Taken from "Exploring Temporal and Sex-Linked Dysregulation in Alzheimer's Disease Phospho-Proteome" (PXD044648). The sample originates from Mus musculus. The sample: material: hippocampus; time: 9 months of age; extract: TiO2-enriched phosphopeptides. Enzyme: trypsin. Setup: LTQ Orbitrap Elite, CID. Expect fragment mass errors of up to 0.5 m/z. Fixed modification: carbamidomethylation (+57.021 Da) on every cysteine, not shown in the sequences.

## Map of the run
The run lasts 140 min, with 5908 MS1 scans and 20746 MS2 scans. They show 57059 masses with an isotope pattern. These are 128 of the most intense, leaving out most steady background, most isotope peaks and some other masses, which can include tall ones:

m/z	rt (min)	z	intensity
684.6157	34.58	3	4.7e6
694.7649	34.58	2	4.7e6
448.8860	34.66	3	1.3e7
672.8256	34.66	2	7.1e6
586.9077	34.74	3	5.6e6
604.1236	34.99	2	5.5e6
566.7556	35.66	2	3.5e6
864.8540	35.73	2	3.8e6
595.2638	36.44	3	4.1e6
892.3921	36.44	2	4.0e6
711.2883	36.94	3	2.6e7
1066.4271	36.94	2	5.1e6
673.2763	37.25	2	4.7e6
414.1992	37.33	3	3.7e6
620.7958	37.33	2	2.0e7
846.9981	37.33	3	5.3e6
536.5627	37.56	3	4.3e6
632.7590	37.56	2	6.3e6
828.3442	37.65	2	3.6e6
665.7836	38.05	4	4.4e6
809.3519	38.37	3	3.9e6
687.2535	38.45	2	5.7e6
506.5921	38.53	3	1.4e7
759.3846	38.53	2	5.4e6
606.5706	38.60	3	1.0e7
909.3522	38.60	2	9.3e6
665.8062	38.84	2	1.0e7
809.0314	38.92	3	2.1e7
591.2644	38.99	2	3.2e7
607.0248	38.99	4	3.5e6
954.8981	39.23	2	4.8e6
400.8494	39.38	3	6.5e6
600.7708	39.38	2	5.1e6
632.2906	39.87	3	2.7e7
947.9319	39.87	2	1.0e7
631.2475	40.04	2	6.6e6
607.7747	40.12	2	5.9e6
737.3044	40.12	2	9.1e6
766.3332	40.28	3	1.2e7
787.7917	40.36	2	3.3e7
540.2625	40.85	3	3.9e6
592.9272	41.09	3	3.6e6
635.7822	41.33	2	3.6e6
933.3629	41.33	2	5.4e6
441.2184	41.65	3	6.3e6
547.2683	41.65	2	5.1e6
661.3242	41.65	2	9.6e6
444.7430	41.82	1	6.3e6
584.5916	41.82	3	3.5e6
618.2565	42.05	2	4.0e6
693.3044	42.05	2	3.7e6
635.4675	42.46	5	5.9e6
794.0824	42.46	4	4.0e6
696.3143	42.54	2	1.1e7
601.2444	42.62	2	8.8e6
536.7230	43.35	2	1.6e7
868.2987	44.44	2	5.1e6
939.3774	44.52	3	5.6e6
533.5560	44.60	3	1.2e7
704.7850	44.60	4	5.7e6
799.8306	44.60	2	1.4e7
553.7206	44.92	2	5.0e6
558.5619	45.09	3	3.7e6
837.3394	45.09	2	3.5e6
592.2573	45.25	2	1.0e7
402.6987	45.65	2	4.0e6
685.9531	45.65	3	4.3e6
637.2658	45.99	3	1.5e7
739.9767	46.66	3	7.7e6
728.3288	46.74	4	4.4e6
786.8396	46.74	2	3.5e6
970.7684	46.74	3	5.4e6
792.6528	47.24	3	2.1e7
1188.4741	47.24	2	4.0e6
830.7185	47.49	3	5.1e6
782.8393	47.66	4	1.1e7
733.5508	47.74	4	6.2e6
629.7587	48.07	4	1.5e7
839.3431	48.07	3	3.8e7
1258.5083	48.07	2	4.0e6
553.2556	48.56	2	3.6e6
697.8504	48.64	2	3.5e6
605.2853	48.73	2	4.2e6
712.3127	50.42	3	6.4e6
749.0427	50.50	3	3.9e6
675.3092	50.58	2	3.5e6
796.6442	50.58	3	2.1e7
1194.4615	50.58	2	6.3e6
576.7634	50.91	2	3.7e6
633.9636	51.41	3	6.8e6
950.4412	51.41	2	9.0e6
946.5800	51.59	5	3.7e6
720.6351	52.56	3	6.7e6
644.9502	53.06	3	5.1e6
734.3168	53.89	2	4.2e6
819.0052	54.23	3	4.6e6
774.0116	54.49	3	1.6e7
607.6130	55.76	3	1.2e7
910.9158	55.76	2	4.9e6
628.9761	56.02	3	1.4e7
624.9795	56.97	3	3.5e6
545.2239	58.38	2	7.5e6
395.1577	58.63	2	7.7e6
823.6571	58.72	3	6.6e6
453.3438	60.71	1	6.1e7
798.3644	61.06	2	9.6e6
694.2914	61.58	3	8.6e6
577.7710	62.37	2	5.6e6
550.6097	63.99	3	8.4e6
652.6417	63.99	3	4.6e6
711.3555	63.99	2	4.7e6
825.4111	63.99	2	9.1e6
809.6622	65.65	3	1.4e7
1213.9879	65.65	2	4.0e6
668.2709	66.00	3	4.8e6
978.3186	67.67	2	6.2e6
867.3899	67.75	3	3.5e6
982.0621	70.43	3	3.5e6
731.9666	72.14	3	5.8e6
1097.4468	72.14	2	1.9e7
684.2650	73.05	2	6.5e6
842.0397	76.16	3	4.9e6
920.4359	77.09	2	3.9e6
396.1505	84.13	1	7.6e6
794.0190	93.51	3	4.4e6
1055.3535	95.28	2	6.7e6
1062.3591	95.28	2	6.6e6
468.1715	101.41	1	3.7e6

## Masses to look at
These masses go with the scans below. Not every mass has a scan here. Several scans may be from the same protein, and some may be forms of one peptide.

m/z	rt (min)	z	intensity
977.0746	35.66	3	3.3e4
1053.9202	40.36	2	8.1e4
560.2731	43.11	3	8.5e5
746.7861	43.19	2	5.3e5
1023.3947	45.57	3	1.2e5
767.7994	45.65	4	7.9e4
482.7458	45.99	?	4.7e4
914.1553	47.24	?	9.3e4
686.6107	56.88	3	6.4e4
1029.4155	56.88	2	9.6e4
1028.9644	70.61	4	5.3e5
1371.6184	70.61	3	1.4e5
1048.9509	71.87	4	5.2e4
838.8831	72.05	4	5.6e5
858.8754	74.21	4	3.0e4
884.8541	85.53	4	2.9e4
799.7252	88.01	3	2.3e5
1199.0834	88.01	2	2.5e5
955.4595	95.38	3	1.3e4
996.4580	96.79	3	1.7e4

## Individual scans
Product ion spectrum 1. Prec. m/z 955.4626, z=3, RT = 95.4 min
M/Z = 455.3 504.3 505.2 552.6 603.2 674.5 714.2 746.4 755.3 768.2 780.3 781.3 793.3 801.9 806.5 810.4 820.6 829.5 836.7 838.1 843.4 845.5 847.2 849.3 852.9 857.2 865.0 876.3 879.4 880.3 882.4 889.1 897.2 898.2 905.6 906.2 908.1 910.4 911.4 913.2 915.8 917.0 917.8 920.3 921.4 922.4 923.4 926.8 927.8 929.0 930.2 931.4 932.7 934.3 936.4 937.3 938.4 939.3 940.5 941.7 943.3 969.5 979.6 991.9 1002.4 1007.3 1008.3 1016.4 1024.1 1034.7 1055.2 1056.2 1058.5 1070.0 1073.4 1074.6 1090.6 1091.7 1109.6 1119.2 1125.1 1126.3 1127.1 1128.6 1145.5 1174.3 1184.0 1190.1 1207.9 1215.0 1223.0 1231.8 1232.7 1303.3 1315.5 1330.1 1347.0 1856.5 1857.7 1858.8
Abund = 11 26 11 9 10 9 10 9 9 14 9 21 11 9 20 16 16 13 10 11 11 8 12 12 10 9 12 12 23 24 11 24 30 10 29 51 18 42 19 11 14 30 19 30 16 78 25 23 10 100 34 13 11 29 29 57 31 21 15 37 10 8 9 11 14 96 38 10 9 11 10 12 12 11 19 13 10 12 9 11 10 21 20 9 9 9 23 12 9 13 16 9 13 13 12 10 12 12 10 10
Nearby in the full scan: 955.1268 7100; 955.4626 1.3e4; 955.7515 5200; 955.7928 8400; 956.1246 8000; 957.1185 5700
Candidate sequences:
  EAEALLQSMGLTTDSPIVPPPMS[+79.9663]PSSK selected as M+1 (confidence 40%)
Peak assignments: [(929.0, "b18(2+)"), (1007.3, "y9"), (922.4, "p-H3PO4(3+)"), (910.4, "y8"), (1008.3, "y9 isotope"), (897.2, "y18-H3PO4(2+)"), (879.4, "b17(2+)"), (911.4, "y8 isotope"), (810.4, "y15(2+)"), (1119.2, "y21(2+)"), (1055.2, "y20(2+)"), (755.3, "b7")]

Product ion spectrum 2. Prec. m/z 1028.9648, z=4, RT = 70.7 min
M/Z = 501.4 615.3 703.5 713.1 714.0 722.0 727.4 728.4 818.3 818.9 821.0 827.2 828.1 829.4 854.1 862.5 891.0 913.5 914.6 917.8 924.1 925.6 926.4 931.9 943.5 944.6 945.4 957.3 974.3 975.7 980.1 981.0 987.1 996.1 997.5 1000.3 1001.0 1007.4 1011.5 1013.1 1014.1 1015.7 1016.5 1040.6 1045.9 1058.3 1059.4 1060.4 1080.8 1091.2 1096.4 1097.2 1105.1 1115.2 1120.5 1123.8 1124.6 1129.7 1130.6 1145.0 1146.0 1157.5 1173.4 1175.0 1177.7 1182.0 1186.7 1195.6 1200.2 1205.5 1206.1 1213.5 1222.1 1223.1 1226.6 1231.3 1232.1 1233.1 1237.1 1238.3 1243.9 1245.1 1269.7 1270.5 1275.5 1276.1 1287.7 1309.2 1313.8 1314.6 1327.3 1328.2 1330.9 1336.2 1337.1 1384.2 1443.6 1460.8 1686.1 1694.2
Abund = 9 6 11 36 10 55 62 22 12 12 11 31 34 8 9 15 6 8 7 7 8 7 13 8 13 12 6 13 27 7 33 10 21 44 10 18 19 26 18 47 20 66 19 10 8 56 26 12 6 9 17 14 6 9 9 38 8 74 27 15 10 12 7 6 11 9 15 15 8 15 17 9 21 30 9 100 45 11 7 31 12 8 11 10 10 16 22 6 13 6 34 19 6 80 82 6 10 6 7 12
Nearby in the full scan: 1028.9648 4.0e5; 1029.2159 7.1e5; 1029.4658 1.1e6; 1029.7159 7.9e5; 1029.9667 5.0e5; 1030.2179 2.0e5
Candidate sequences:
  ESES[+79.9663]EAKLDGETASDSESRAETAPLPTSVDDTPEVLNR (confidence 40%)
  ES[+79.9663]ESEAKLDGETASDSESRAETAPLPTSVDDTPEVLNR (confidence 40%)
  ESESEAKLDGETAS[+79.9663]DSESRAETAPLPTSVDDTPEVLNR (confidence 5%)
  ESESEAKLDGETASDSES[+79.9663]RAETAPLPTSVDDTPEVLNR (confidence 5%)
Same sequence; the site is what is uncertain.
Peak assignments under the best match: [(1231.3, "b23(2+)"), (1336.2, "b25(2+)"), (1129.7, "b32(3+)"), (1015.7, "y29(3+)"), (727.4, "y6"), (1058.3, "y9"), (1013.1, "y19(2+)"), (996.1, "b19-H3PO4(2+)"), (713.1, "b6"), (828.1, "y7"), (1238.3, "b11-NH3 or b35(3+)"), (1059.4, "y9 isotope"), (728.4, "y6 isotope"), (1222.1, "b23-H2O(2+)"), (1145.0, "b21(2+)"), (1195.6, "b22(2+)"), (862.5, "y16(2+)"), (943.5, "y8"), (926.4, "y8-NH3 or a8"), (957.3, "b27(3+)"), (1157.5, "y10"), (714.0, "b6 isotope"), (1182.0, "b23-H3PO4(2+)"), (501.4, "y4"), (1091.2, "y20(2+)"), (917.8, "b18-H3PO4(2+)"), (1080.8, "b20(2+)"), (615.3, "b6-H3PO4")]

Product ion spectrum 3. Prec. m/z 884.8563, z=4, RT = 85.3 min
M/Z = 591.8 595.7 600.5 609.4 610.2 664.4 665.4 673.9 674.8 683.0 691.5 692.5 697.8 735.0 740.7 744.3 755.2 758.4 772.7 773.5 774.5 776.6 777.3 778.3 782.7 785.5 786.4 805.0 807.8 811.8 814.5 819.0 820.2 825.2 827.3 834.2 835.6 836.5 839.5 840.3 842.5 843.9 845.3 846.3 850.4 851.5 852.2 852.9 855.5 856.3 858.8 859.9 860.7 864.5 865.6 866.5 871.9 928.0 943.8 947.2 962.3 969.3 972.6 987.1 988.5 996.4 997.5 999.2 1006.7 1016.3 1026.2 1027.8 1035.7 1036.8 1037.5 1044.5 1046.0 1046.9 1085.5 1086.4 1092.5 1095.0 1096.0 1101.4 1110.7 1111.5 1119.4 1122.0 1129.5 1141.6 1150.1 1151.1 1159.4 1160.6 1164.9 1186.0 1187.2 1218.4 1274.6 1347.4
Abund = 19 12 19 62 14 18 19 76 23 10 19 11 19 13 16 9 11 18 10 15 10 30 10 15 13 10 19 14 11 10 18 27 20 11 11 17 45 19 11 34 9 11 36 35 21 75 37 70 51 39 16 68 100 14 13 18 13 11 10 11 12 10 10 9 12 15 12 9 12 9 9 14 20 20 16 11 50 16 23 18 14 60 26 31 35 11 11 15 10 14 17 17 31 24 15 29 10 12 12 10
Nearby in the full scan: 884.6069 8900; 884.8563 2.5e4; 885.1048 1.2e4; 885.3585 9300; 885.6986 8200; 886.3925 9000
Candidate sequences:
  T[+79.9663]DDQENVSSDGAQPSDGAS[+79.9663]PAKESEEKGEFHK (confidence 30%)
  TDDQENVSSDGAQPS[+79.9663]DGAS[+79.9663]PAKESEEKGEFHK (confidence 15%)
  TDDQENVSSDGAQPSDGAS[+79.9663]PAKES[+79.9663]EEKGEFHK (confidence 10%)
  T[+79.9663]DDQENVSSDGAQPS[+79.9663]DGASPAKESEEKGEFHK (confidence 10%)
Same sequence; the site is what is uncertain.
Peak assignments under the best match: [(860.7, "p-H3PO4(4+)"), (1159.4, "b22(2+)"), (928.0, "b18(2+)"), (969.3, "b8")]

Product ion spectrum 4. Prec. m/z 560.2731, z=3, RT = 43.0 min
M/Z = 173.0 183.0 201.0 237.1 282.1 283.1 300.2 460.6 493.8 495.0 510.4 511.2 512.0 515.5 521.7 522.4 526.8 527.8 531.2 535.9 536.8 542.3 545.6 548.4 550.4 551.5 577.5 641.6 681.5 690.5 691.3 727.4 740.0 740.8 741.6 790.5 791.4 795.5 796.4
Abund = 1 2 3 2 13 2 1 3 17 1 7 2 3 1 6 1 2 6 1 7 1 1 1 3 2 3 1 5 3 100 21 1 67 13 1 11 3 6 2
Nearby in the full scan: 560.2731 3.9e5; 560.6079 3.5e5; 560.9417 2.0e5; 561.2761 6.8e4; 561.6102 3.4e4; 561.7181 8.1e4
Candidate sequences:
  VTVPEAQAKS[+79.9663]PTAGDK (confidence 75%)
  VTVPEAQAKSPT[+79.9663]AGDK (confidence 10%)
Same sequence; the site is what is uncertain.
Peak assignments under the best match: [(690.5, "y13(2+)"), (740.0, "y14(2+)"), (493.8, "y14(3+)"), (282.1, "b3-H2O"), (790.5, "y15(2+)"), (201.0, "b2")]

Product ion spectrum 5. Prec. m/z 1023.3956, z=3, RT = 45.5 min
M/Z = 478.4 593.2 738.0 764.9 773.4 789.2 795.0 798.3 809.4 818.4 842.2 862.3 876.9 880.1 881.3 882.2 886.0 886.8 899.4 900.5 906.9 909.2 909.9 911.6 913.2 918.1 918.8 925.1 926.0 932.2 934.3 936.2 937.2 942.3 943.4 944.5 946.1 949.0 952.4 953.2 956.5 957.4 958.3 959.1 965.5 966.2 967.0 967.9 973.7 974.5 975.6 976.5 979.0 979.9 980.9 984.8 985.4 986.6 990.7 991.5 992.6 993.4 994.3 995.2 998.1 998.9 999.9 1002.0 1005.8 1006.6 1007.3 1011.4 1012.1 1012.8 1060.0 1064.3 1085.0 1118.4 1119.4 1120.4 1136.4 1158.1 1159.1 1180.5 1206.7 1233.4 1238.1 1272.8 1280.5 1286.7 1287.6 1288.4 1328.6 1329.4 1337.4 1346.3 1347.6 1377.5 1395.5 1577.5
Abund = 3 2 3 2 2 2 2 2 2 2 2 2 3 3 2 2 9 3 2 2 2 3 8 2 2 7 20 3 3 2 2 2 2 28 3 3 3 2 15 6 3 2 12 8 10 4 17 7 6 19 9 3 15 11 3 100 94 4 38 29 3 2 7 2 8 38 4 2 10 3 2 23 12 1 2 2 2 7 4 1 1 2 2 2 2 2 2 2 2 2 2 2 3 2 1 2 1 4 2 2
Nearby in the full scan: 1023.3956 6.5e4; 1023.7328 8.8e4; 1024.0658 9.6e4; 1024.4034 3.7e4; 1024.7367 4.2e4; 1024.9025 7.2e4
Candidate sequences:
  EDAPPEDKES[+79.9663]ESEAKLDGETAS[+79.9663]DSESR (confidence 60%)
  EDAPPEDKES[+79.9663]ESEAKLDGET[+79.9663]ASDSESR (confidence 10%)
  EDAPPEDKES[+79.9663]ESEAKLDGETASDSES[+79.9663]R (confidence 10%)
  EDAPPEDKES[+79.9663]ESEAKLDGETASDS[+79.9663]ESR (confidence 10%)
Same sequence; the site is what is uncertain.
Peak assignments under the best match: [(990.7, "p-H3PO4(3+)"), (942.3, "y25(3+)"), (1011.4, "b9"), (918.8, "b16(2+) or y24(3+)"), (974.5, "y26-H2O(3+)"), (967.0, "b17-H2O(2+)"), (965.5, "b26(3+)"), (886.0, "y24-H3PO4(3+) or y23(3+)"), (1118.4, "y10"), (994.3, "b9-NH3"), (478.4, "y4"), (946.1, "y17(2+)"), (1158.1, "y20(2+)"), (995.2, "b9-NH3 isotope")]

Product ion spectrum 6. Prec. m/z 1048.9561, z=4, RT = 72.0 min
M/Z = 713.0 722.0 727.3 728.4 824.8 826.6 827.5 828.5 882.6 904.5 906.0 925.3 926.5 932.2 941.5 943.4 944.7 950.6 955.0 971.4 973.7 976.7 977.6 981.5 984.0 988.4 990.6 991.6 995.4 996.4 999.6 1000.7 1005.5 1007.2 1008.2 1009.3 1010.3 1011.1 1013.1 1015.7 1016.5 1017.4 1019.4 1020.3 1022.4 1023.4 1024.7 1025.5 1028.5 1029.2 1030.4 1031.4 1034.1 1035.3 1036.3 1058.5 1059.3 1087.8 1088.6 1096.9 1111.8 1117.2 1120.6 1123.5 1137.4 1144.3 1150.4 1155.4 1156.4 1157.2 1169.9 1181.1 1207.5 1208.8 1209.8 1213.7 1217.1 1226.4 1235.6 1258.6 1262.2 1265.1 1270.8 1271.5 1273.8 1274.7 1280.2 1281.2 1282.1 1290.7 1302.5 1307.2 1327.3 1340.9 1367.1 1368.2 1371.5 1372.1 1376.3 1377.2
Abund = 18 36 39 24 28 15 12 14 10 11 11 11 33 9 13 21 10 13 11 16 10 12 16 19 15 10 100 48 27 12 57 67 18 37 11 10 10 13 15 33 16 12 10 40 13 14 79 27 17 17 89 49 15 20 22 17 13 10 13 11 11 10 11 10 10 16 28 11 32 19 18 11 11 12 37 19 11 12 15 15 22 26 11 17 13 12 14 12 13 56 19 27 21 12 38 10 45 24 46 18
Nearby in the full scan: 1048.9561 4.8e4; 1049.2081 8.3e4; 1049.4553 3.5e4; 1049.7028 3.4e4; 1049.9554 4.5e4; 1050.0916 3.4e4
Candidate sequences:
  ESES[+79.9663]EAKLDGETASDS[+79.9663]ESRAETAPLPTSVDDTPEVLNR (confidence 10%)
  ES[+79.9663]ESEAKLDGETASDS[+79.9663]ESRAETAPLPTSVDDTPEVLNR (confidence 10%)
  ESES[+79.9663]EAKLDGETASDSES[+79.9663]RAETAPLPTSVDDTPEVLNR (confidence 10%)
  ES[+79.9663]ESEAKLDGETASDSES[+79.9663]RAETAPLPTSVDDTPEVLNR (confidence 10%)
Same sequence; the site is what is uncertain.
Peak assignments under the best match: [(1024.7, "p-H3PO4(4+)"), (1376.3, "b25(2+)"), (727.3, "y6"), (722.0, "y13(2+) or y20-H2O(3+)"), (1156.4, "b32(3+)"), (728.4, "y6 isotope"), (943.4, "y8"), (1028.5, "b10-H3PO4"), (1058.5, "y9"), (971.4, "b9-H3PO4"), (1235.6, "b22(2+)"), (828.5, "y7"), (1059.3, "y9 isotope"), (1120.6, "b20(2+)")]

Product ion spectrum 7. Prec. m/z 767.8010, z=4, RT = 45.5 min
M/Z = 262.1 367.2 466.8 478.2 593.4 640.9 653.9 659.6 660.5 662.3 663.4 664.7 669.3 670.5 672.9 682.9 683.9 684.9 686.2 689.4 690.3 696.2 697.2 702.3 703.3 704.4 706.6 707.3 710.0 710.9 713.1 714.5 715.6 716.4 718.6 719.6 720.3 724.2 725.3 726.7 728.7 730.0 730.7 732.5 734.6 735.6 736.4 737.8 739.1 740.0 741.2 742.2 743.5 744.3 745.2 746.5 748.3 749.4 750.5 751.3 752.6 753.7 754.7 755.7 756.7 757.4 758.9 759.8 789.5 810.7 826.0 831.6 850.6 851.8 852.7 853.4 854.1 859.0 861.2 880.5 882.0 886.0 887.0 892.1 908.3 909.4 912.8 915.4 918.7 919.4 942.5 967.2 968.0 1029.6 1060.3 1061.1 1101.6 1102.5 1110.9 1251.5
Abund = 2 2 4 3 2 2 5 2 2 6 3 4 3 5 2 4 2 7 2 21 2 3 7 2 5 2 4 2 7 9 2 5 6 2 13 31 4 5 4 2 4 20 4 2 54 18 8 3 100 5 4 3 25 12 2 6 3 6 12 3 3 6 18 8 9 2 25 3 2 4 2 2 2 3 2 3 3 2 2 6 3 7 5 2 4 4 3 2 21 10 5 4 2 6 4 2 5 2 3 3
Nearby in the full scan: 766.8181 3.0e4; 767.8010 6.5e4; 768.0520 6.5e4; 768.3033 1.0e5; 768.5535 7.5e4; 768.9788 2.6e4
Candidate sequences:
  EDAPPEDKES[+79.9663]ESEAKLDGETAS[+79.9663]DSESR (confidence 40%)
  EDAPPEDKESES[+79.9663]EAKLDGETAS[+79.9663]DSESR (confidence 30%)
  EDAPPEDKES[+79.9663]ESEAKLDGET[+79.9663]ASDSESR (confidence 5%)
  EDAPPEDKESES[+79.9663]EAKLDGET[+79.9663]ASDSESR (confidence 5%)
Same sequence; the site is what is uncertain.
Peak assignments under the best match: [(743.5, "p-H3PO4(4+)"), (918.7, "b16(2+) or y24(3+)"), (730.0, "y19(3+)"), (662.3, "y6-H3PO4"), (478.2, "y4"), (663.4, "y6-H3PO4 isotope"), (593.4, "y5"), (262.1, "y2")]

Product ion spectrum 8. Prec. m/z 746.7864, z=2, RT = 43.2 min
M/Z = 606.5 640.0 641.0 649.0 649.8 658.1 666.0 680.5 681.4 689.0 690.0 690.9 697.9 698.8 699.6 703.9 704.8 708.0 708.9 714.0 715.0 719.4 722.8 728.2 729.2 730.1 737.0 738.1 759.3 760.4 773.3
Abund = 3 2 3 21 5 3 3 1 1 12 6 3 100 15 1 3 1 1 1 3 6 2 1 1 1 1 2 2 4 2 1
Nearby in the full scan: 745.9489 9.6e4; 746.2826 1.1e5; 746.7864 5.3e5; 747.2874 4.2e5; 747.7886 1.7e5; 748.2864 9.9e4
Candidate sequences:
  GGS[+79.9663]SAS[+79.9663]LHNSLM[+15.9949]R (confidence 30%)
  GGS[+79.9663]S[+79.9663]ASLHNSLM[+15.9949]R (confidence 20%)
  GGS[+79.9663]SASLHNS[+79.9663]LM[+15.9949]R (confidence 15%)
  GGSS[+79.9663]AS[+79.9663]LHNSLM[+15.9949]R (confidence 15%)
Same sequence; the site is what is uncertain.
Peak assignments under the best match: [(697.9, "p-H3PO4(2+)"), (759.3, "b8-H3PO4"), (760.4, "b8-H3PO4 isotope")]

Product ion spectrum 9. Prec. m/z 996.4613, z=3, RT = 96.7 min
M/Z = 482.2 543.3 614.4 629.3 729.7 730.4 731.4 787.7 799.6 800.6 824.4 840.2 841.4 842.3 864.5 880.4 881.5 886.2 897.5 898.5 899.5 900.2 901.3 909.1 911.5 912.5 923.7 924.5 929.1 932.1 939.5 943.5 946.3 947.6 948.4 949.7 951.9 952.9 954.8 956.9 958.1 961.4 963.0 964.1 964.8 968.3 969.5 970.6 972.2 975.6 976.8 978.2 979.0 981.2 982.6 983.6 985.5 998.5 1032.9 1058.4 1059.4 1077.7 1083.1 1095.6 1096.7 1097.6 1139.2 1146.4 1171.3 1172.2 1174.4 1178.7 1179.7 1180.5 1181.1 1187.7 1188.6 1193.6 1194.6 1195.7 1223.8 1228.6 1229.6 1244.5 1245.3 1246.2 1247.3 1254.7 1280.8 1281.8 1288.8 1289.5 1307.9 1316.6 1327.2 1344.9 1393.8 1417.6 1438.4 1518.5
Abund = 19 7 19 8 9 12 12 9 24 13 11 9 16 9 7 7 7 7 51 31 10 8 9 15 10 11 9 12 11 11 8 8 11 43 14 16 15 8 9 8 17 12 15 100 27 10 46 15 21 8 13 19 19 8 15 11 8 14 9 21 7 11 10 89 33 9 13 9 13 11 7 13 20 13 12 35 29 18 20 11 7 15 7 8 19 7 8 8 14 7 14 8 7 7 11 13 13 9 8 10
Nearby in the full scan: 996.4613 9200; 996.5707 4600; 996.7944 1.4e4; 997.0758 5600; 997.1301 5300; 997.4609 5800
Candidate sequences:
  SLVQDAPLSDCTETIEGLAEQTFS[+79.9663]PAK (confidence 98%)
Peak assignments: [(964.1, "p-H3PO4(3+)"), (969.5, "y8-H2O"), (1187.7, "y21(2+)"), (1058.4, "y9"), (482.2, "y4"), (614.4, "b6"), (841.4, "y7-NH3"), (970.6, "y8-H2O isotope"), (909.1, "b17(2+)"), (1228.6, "y11"), (1280.8, "y23(2+)"), (1344.9, "y24(2+)"), (1139.2, "y20(2+)"), (730.4, "y6"), (824.4, "b8"), (911.5, "b9"), (842.3, "y7-NH3 isotope"), (629.3, "y5"), (1244.5, "b23-H2O(2+)"), (543.3, "b5"), (880.4, "b16(2+)"), (1174.4, "y22-H3PO4(2+)"), (1059.4, "y9 isotope"), (1229.6, "y11 isotope")]

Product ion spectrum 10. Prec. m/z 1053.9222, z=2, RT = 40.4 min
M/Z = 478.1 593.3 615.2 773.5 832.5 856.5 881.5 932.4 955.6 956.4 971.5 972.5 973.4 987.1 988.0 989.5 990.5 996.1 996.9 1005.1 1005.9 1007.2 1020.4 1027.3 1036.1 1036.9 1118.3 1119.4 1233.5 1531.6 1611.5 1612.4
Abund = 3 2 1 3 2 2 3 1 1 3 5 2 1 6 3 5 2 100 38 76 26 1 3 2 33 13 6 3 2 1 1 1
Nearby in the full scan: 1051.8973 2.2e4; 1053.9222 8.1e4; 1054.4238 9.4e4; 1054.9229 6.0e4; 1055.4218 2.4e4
Candidate sequences:
  ESESEAKLDGETAS[+79.9663]DSESR (confidence 50%)
  ESESEAKLDGET[+79.9663]ASDSESR (confidence 40%)
Same sequence; the site is what is uncertain.
Peak assignments under the best match: [(1005.1, "p-H3PO4(2+)"), (1118.3, "y10"), (989.5, "b9"), (971.5, "b9-H2O"), (478.1, "y4"), (1020.4, "y10-H3PO4"), (773.5, "y14(2+)"), (1119.4, "y10 isotope"), (881.5, "y16(2+)"), (832.5, "y16-H3PO4(2+)"), (1233.5, "y11"), (593.3, "y5"), (856.5, "b8-H2O"), (990.5, "b9 isotope"), (932.4, "y8"), (615.2, "b6-H2O"), (1531.6, "b15-H3PO4")]

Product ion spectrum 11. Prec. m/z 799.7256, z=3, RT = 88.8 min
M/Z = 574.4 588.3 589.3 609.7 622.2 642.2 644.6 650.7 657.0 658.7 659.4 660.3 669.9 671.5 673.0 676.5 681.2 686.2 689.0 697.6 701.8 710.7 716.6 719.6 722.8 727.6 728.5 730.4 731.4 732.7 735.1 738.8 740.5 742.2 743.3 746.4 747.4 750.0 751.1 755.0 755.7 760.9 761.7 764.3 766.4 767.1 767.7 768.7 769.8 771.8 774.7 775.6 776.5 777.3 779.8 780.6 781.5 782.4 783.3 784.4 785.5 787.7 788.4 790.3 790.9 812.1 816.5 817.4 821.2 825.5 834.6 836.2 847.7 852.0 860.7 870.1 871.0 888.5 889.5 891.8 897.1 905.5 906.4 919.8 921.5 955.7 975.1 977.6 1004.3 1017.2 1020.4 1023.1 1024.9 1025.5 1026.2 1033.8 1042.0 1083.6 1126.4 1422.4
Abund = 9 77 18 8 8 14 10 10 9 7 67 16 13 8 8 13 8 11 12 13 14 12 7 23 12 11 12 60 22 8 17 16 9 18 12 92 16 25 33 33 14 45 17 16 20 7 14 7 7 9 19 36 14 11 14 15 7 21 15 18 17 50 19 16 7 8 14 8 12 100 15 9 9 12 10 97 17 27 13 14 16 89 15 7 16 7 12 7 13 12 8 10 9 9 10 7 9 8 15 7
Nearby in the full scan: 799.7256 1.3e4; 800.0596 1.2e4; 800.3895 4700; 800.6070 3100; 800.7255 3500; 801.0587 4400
Candidate sequences:
  T[+79.9663]IDTSPPVDIFATASAAAPVSSAK (confidence 90%)
Peak assignments: [(825.5, "b16-H2O(2+)"), (870.1, "b17(2+)"), (746.4, "b14-H2O(2+)"), (905.5, "b18(2+)"), (588.3, "y6"), (659.4, "y7"), (730.4, "y8"), (888.5, "y10"), (750.0, "b15-H3PO4(2+)"), (731.4, "y8 isotope"), (589.3, "y6 isotope"), (660.3, "y7 isotope"), (834.6, "b16(2+)"), (889.5, "y10 isotope"), (821.2, "b17-H3PO4(2+)"), (852.0, "y18(2+)")]

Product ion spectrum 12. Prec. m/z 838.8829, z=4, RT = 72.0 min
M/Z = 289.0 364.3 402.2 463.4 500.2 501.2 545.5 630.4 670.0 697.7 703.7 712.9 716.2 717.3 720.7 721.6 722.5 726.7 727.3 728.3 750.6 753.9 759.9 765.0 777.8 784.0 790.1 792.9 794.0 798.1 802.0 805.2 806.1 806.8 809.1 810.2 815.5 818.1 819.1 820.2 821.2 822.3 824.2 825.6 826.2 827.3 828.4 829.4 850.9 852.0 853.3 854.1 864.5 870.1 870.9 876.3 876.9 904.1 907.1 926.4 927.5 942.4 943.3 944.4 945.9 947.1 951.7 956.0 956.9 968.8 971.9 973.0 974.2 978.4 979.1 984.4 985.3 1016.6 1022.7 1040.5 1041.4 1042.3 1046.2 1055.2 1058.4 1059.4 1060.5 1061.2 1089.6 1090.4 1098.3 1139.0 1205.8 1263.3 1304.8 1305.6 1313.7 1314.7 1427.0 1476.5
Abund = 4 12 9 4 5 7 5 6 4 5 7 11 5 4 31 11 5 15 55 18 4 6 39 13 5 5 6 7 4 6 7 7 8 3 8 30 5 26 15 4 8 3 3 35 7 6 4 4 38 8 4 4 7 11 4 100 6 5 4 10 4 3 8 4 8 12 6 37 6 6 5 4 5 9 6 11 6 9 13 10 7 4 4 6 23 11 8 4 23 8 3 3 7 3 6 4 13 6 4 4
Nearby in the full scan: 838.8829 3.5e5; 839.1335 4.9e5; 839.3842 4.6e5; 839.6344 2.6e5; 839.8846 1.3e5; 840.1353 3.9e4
Candidate sequences:
  LDGETASDSES[+79.9663]RAETAPLPTSVDDTPEVLNR (confidence 40%)
  LDGETAS[+79.9663]DSESRAETAPLPTSVDDTPEVLNR (confidence 25%)
  LDGET[+79.9663]ASDSESRAETAPLPTSVDDTPEVLNR (confidence 20%)
  LDGETASDS[+79.9663]ESRAETAPLPTSVDDTPEVLNR (confidence 10%)
Same sequence; the site is what is uncertain.
Peak assignments under the best match: [(876.3, "b9"), (727.3, "y6"), (850.9, "b16(2+)"), (956.0, "b18(2+)"), (818.1, "y15-H2O(2+)"), (1089.6, "b21-H2O(2+)"), (1058.4, "y9"), (728.3, "y6 isotope"), (1313.7, "b25(2+)"), (765.0, "b14(2+)"), (364.3, "y6(2+)"), (1059.4, "y9 isotope"), (1040.5, "y9-H2O"), (926.4, "y8-NH3"), (402.2, "y3"), (943.3, "y8"), (802.0, "b16-H3PO4(2+)"), (501.2, "y4"), (630.4, "y5"), (944.4, "y8 isotope"), (927.5, "y8-NH3 isotope"), (289.0, "y2"), (907.1, "b18-H3PO4(2+)")]

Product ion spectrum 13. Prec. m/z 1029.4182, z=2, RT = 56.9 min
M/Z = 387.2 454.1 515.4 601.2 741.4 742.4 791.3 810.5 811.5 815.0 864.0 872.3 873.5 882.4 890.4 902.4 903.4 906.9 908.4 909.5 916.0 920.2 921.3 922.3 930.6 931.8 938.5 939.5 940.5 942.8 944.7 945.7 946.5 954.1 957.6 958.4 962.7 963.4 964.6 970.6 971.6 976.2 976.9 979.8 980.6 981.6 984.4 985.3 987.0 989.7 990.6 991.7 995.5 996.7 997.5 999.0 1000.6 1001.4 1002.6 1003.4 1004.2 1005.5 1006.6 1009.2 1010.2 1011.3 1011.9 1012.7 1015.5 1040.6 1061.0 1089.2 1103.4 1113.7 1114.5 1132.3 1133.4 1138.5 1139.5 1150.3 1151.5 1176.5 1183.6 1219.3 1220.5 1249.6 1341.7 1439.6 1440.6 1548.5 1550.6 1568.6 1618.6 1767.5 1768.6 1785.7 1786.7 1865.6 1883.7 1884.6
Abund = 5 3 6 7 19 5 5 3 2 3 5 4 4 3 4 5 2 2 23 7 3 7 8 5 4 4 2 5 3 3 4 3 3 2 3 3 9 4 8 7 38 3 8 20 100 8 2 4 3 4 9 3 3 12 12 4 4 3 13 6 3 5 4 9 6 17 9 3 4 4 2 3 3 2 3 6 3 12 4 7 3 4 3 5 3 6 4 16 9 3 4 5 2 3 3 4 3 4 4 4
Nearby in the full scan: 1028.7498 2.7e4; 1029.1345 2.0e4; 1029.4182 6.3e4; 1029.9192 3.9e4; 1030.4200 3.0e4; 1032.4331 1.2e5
Candidate sequences:
  ESDSAEGDETES[+79.9663]PEQLVR (confidence 99%)
Peak assignments: [(980.6, "p-H3PO4(2+)"), (908.4, "y7"), (741.4, "y6"), (1439.6, "y12"), (1138.5, "y9"), (1440.6, "y12 isotope"), (921.3, "y16(2+)"), (1150.3, "b11"), (909.5, "y7 isotope"), (920.2, "b9"), (601.2, "b6-H2O"), (515.4, "y4"), (1132.3, "b11-H2O"), (1219.3, "b12-H3PO4"), (902.4, "b9-H2O"), (742.4, "y6 isotope"), (387.2, "y3"), (939.5, "y8-H3PO4"), (791.3, "b8"), (1568.6, "y13"), (1883.7, "b17"), (1139.5, "y9 isotope"), (1550.6, "y13-H2O"), (872.3, "y16-H3PO4(2+)"), (1341.7, "y12-H3PO4"), (1040.6, "y9-H3PO4"), (1884.6, "b17 isotope"), (1785.7, "b17-H3PO4"), (890.4, "y7-H2O"), (1865.6, "b17-H2O"), (1786.7, "b17-H3PO4 isotope"), (1767.5, "b16-NH3"), (1768.6, "b16-NH3 isotope"), (1133.4, "b11-H2O isotope"), (940.5, "y8-H3PO4 isotope"), (1220.5, "b12-H3PO4 isotope"), (1151.5, "b11 isotope"), (810.5, "y7-H3PO4"), (903.4, "b9-H2O isotope")]

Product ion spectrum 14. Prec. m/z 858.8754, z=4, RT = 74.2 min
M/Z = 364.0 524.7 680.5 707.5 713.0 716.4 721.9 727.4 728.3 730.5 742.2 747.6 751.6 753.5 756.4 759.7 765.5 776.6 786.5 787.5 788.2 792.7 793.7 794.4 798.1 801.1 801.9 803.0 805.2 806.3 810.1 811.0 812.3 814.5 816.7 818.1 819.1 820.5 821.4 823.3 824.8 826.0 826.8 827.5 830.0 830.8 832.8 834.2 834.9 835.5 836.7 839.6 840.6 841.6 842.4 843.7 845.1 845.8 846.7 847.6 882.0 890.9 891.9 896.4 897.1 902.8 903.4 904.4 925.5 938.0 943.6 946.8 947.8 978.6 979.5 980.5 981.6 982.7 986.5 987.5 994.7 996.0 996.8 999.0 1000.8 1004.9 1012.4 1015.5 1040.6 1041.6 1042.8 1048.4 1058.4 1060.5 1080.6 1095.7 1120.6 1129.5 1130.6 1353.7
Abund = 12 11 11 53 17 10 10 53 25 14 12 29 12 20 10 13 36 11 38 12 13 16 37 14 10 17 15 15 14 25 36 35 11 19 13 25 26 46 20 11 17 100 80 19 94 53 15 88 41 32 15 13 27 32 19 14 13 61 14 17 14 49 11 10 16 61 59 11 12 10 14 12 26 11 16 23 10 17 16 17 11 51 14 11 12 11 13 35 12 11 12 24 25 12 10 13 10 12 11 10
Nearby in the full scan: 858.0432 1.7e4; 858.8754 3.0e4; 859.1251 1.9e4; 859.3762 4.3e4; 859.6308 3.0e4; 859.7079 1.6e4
Candidate sequences:
  LDGETAS[+79.9663]DSES[+79.9663]RAETAPLPTSVDDTPEVLNR (confidence 25%)
  LDGETAS[+79.9663]DS[+79.9663]ESRAETAPLPTSVDDTPEVLNR (confidence 15%)
  LDGET[+79.9663]ASDSES[+79.9663]RAETAPLPTSVDDTPEVLNR (confidence 15%)
  LDGET[+79.9663]ASDS[+79.9663]ESRAETAPLPTSVDDTPEVLNR (confidence 10%)
Same sequence; the site is what is uncertain.
Peak assignments under the best match: [(834.2, "p-H3PO4(4+)"), (727.4, "y6"), (996.0, "b18(2+)"), (890.9, "b16(2+)"), (1058.4, "y9"), (806.3, "b15-H3PO4(2+)"), (728.3, "y6 isotope"), (943.6, "y8 or y25-H2O(3+)"), (925.5, "y8-H2O"), (1353.7, "b25(2+)")]

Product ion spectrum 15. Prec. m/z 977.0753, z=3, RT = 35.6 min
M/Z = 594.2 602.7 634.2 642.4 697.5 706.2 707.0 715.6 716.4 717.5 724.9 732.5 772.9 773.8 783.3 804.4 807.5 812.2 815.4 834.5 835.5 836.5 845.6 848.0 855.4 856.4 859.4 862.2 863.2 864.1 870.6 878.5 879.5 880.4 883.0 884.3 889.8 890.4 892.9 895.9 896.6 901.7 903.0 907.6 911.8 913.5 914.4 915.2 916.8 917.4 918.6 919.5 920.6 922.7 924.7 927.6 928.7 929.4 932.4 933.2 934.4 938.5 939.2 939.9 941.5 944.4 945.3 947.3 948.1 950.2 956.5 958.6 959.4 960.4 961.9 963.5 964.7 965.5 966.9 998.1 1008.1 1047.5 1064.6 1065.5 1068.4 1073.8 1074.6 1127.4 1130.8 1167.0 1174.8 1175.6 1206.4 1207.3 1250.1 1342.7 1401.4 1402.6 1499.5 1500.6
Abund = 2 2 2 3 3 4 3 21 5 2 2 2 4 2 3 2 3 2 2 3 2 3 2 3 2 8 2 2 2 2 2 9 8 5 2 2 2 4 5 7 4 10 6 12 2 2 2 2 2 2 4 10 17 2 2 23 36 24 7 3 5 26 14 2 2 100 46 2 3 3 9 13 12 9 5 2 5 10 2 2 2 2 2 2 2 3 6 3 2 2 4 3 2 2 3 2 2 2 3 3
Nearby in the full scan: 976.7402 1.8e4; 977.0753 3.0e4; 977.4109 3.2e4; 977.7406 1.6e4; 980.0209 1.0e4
Candidate sequences:
  KGS[+79.9663]LDSDNDDEKDPQHSSNATHHADK selected as M+1 (confidence 45%)
  KGSLDS[+79.9663]DNDDEKDPQHSSNATHHADK selected as M+1 (confidence 10%)
Same sequence; the site is what is uncertain.
Peak assignments under the best match: [(944.4, "p-H3PO4(3+)"), (715.6, "y13(2+)"), (901.7, "y16(2+)"), (772.9, "y14(2+)"), (1499.5, "b13"), (783.3, "b7"), (1127.4, "b10"), (1500.6, "b13 isotope"), (914.4, "b9-H3PO4")]

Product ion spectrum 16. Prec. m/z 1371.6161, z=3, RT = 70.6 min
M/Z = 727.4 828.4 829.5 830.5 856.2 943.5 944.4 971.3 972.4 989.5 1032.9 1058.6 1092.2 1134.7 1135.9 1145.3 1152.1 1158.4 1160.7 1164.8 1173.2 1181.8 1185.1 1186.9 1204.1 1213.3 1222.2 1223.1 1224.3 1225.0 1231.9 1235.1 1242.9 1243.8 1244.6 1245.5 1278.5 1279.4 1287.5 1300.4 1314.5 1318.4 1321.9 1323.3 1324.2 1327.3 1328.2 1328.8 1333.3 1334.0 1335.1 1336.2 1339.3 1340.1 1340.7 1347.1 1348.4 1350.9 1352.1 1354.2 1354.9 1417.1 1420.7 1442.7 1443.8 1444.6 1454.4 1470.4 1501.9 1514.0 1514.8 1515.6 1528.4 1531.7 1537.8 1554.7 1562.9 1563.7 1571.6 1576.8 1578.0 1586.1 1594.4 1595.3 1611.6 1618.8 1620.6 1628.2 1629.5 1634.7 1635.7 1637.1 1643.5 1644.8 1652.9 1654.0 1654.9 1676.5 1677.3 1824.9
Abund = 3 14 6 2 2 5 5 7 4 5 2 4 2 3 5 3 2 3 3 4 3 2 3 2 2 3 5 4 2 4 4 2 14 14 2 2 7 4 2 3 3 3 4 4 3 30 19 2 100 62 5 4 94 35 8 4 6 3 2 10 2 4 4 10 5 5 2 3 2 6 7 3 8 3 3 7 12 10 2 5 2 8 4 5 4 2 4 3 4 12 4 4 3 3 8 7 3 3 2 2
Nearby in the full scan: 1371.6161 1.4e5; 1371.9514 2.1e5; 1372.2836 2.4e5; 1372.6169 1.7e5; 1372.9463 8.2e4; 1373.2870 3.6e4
Candidate sequences:
  ESESEAKLDGET[+79.9663]ASDSESRAETAPLPTSVDDTPEVLNR (confidence 40%)
  ESESEAKLDGETAS[+79.9663]DSESRAETAPLPTSVDDTPEVLNR (confidence 40%)
Same sequence; the site is what is uncertain.
Peak assignments under the best match: [(1339.3, "p-H3PO4(3+)"), (1327.3, "b25-H2O(2+)"), (1242.9, "y23(2+)"), (828.4, "y7"), (1562.9, "y29(2+)"), (1442.7, "y13"), (1528.4, "b29(2+)"), (1652.9, "y15"), (1654.0, "y15 isotope"), (829.5, "y7 isotope"), (1443.8, "y13 isotope"), (989.5, "b9"), (943.5, "y8"), (1594.4, "b31-H3PO4(2+)"), (1058.6, "y9"), (1134.7, "y21(2+)"), (1644.8, "b32-H3PO4(2+)"), (727.4, "y6"), (1531.7, "b15-H3PO4"), (1824.9, "y17")]

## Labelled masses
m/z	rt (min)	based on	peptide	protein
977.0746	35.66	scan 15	KGS[+79.9663]LDSDNDDEKDPQHSSNATHHADK selected as M+1 (only a guess)	Slc4a4, if the peptide is right
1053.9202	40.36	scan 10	ESESEAKLDGETAS[+79.9663]DSESR (site uncertain)	Cds2
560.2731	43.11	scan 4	VTVPEAQAKS[+79.9663]PTAGDK (site uncertain)	Slc24a2
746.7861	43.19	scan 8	GGS[+79.9663]SAS[+79.9663]LHNSLM[+15.9949]R (only a guess)	Slc24a2, if the peptide is right
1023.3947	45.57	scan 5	EDAPPEDKES[+79.9663]ESEAKLDGETAS[+79.9663]DSESR (site uncertain)	Cds2
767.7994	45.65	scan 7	EDAPPEDKES[+79.9663]ESEAKLDGETAS[+79.9663]DSESR (site uncertain)	Cds2
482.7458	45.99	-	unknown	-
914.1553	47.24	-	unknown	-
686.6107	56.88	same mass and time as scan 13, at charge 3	ESDSAEGDETES[+79.9663]PEQLVR	Dennd1a
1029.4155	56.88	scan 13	ESDSAEGDETES[+79.9663]PEQLVR	Dennd1a
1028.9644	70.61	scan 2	ESES[+79.9663]EAKLDGETASDSESRAETAPLPTSVDDTPEVLNR (site uncertain)	Cds2
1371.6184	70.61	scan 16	ESESEAKLDGET[+79.9663]ASDSESRAETAPLPTSVDDTPEVLNR (site uncertain)	Cds2
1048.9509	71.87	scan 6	ESES[+79.9663]EAKLDGETASDS[+79.9663]ESRAETAPLPTSVDDTPEVLNR (only a guess)	Cds2, if the peptide is right
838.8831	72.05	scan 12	LDGETASDSES[+79.9663]RAETAPLPTSVDDTPEVLNR (site uncertain)	Cds2
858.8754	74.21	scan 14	LDGETAS[+79.9663]DSES[+79.9663]RAETAPLPTSVDDTPEVLNR (only a guess)	Cds2, if the peptide is right
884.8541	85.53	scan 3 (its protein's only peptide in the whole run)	T[+79.9663]DDQENVSSDGAQPSDGAS[+79.9663]PAKESEEKGEFHK (only a guess)	Narf, if the peptide is right (rests on one peptide)
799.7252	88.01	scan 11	T[+79.9663]IDTSPPVDIFATASAAAPVSSAK	-
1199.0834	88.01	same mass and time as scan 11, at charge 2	T[+79.9663]IDTSPPVDIFATASAAAPVSSAK	-
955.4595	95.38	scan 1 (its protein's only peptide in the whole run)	EAEALLQSMGLTTDSPIVPPPMS[+79.9663]PSSK selected as M+1 (only a guess)	Dync1i2, if the peptide is right (rests on one peptide)
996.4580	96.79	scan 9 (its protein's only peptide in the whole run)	SLVQDAPLSDCTETIEGLAEQTFS[+79.9663]PAK	Add1 (rests on one peptide)

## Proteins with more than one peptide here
- Scans 2, 5, 7, 10, 12 and 16: 4 peptides of Phosphatidate cytidylyltransferase 2 (Cds2, Q99L43). These scans cover residues 11-56 of its 444 residues. Scans 6 and 14 may belong here too.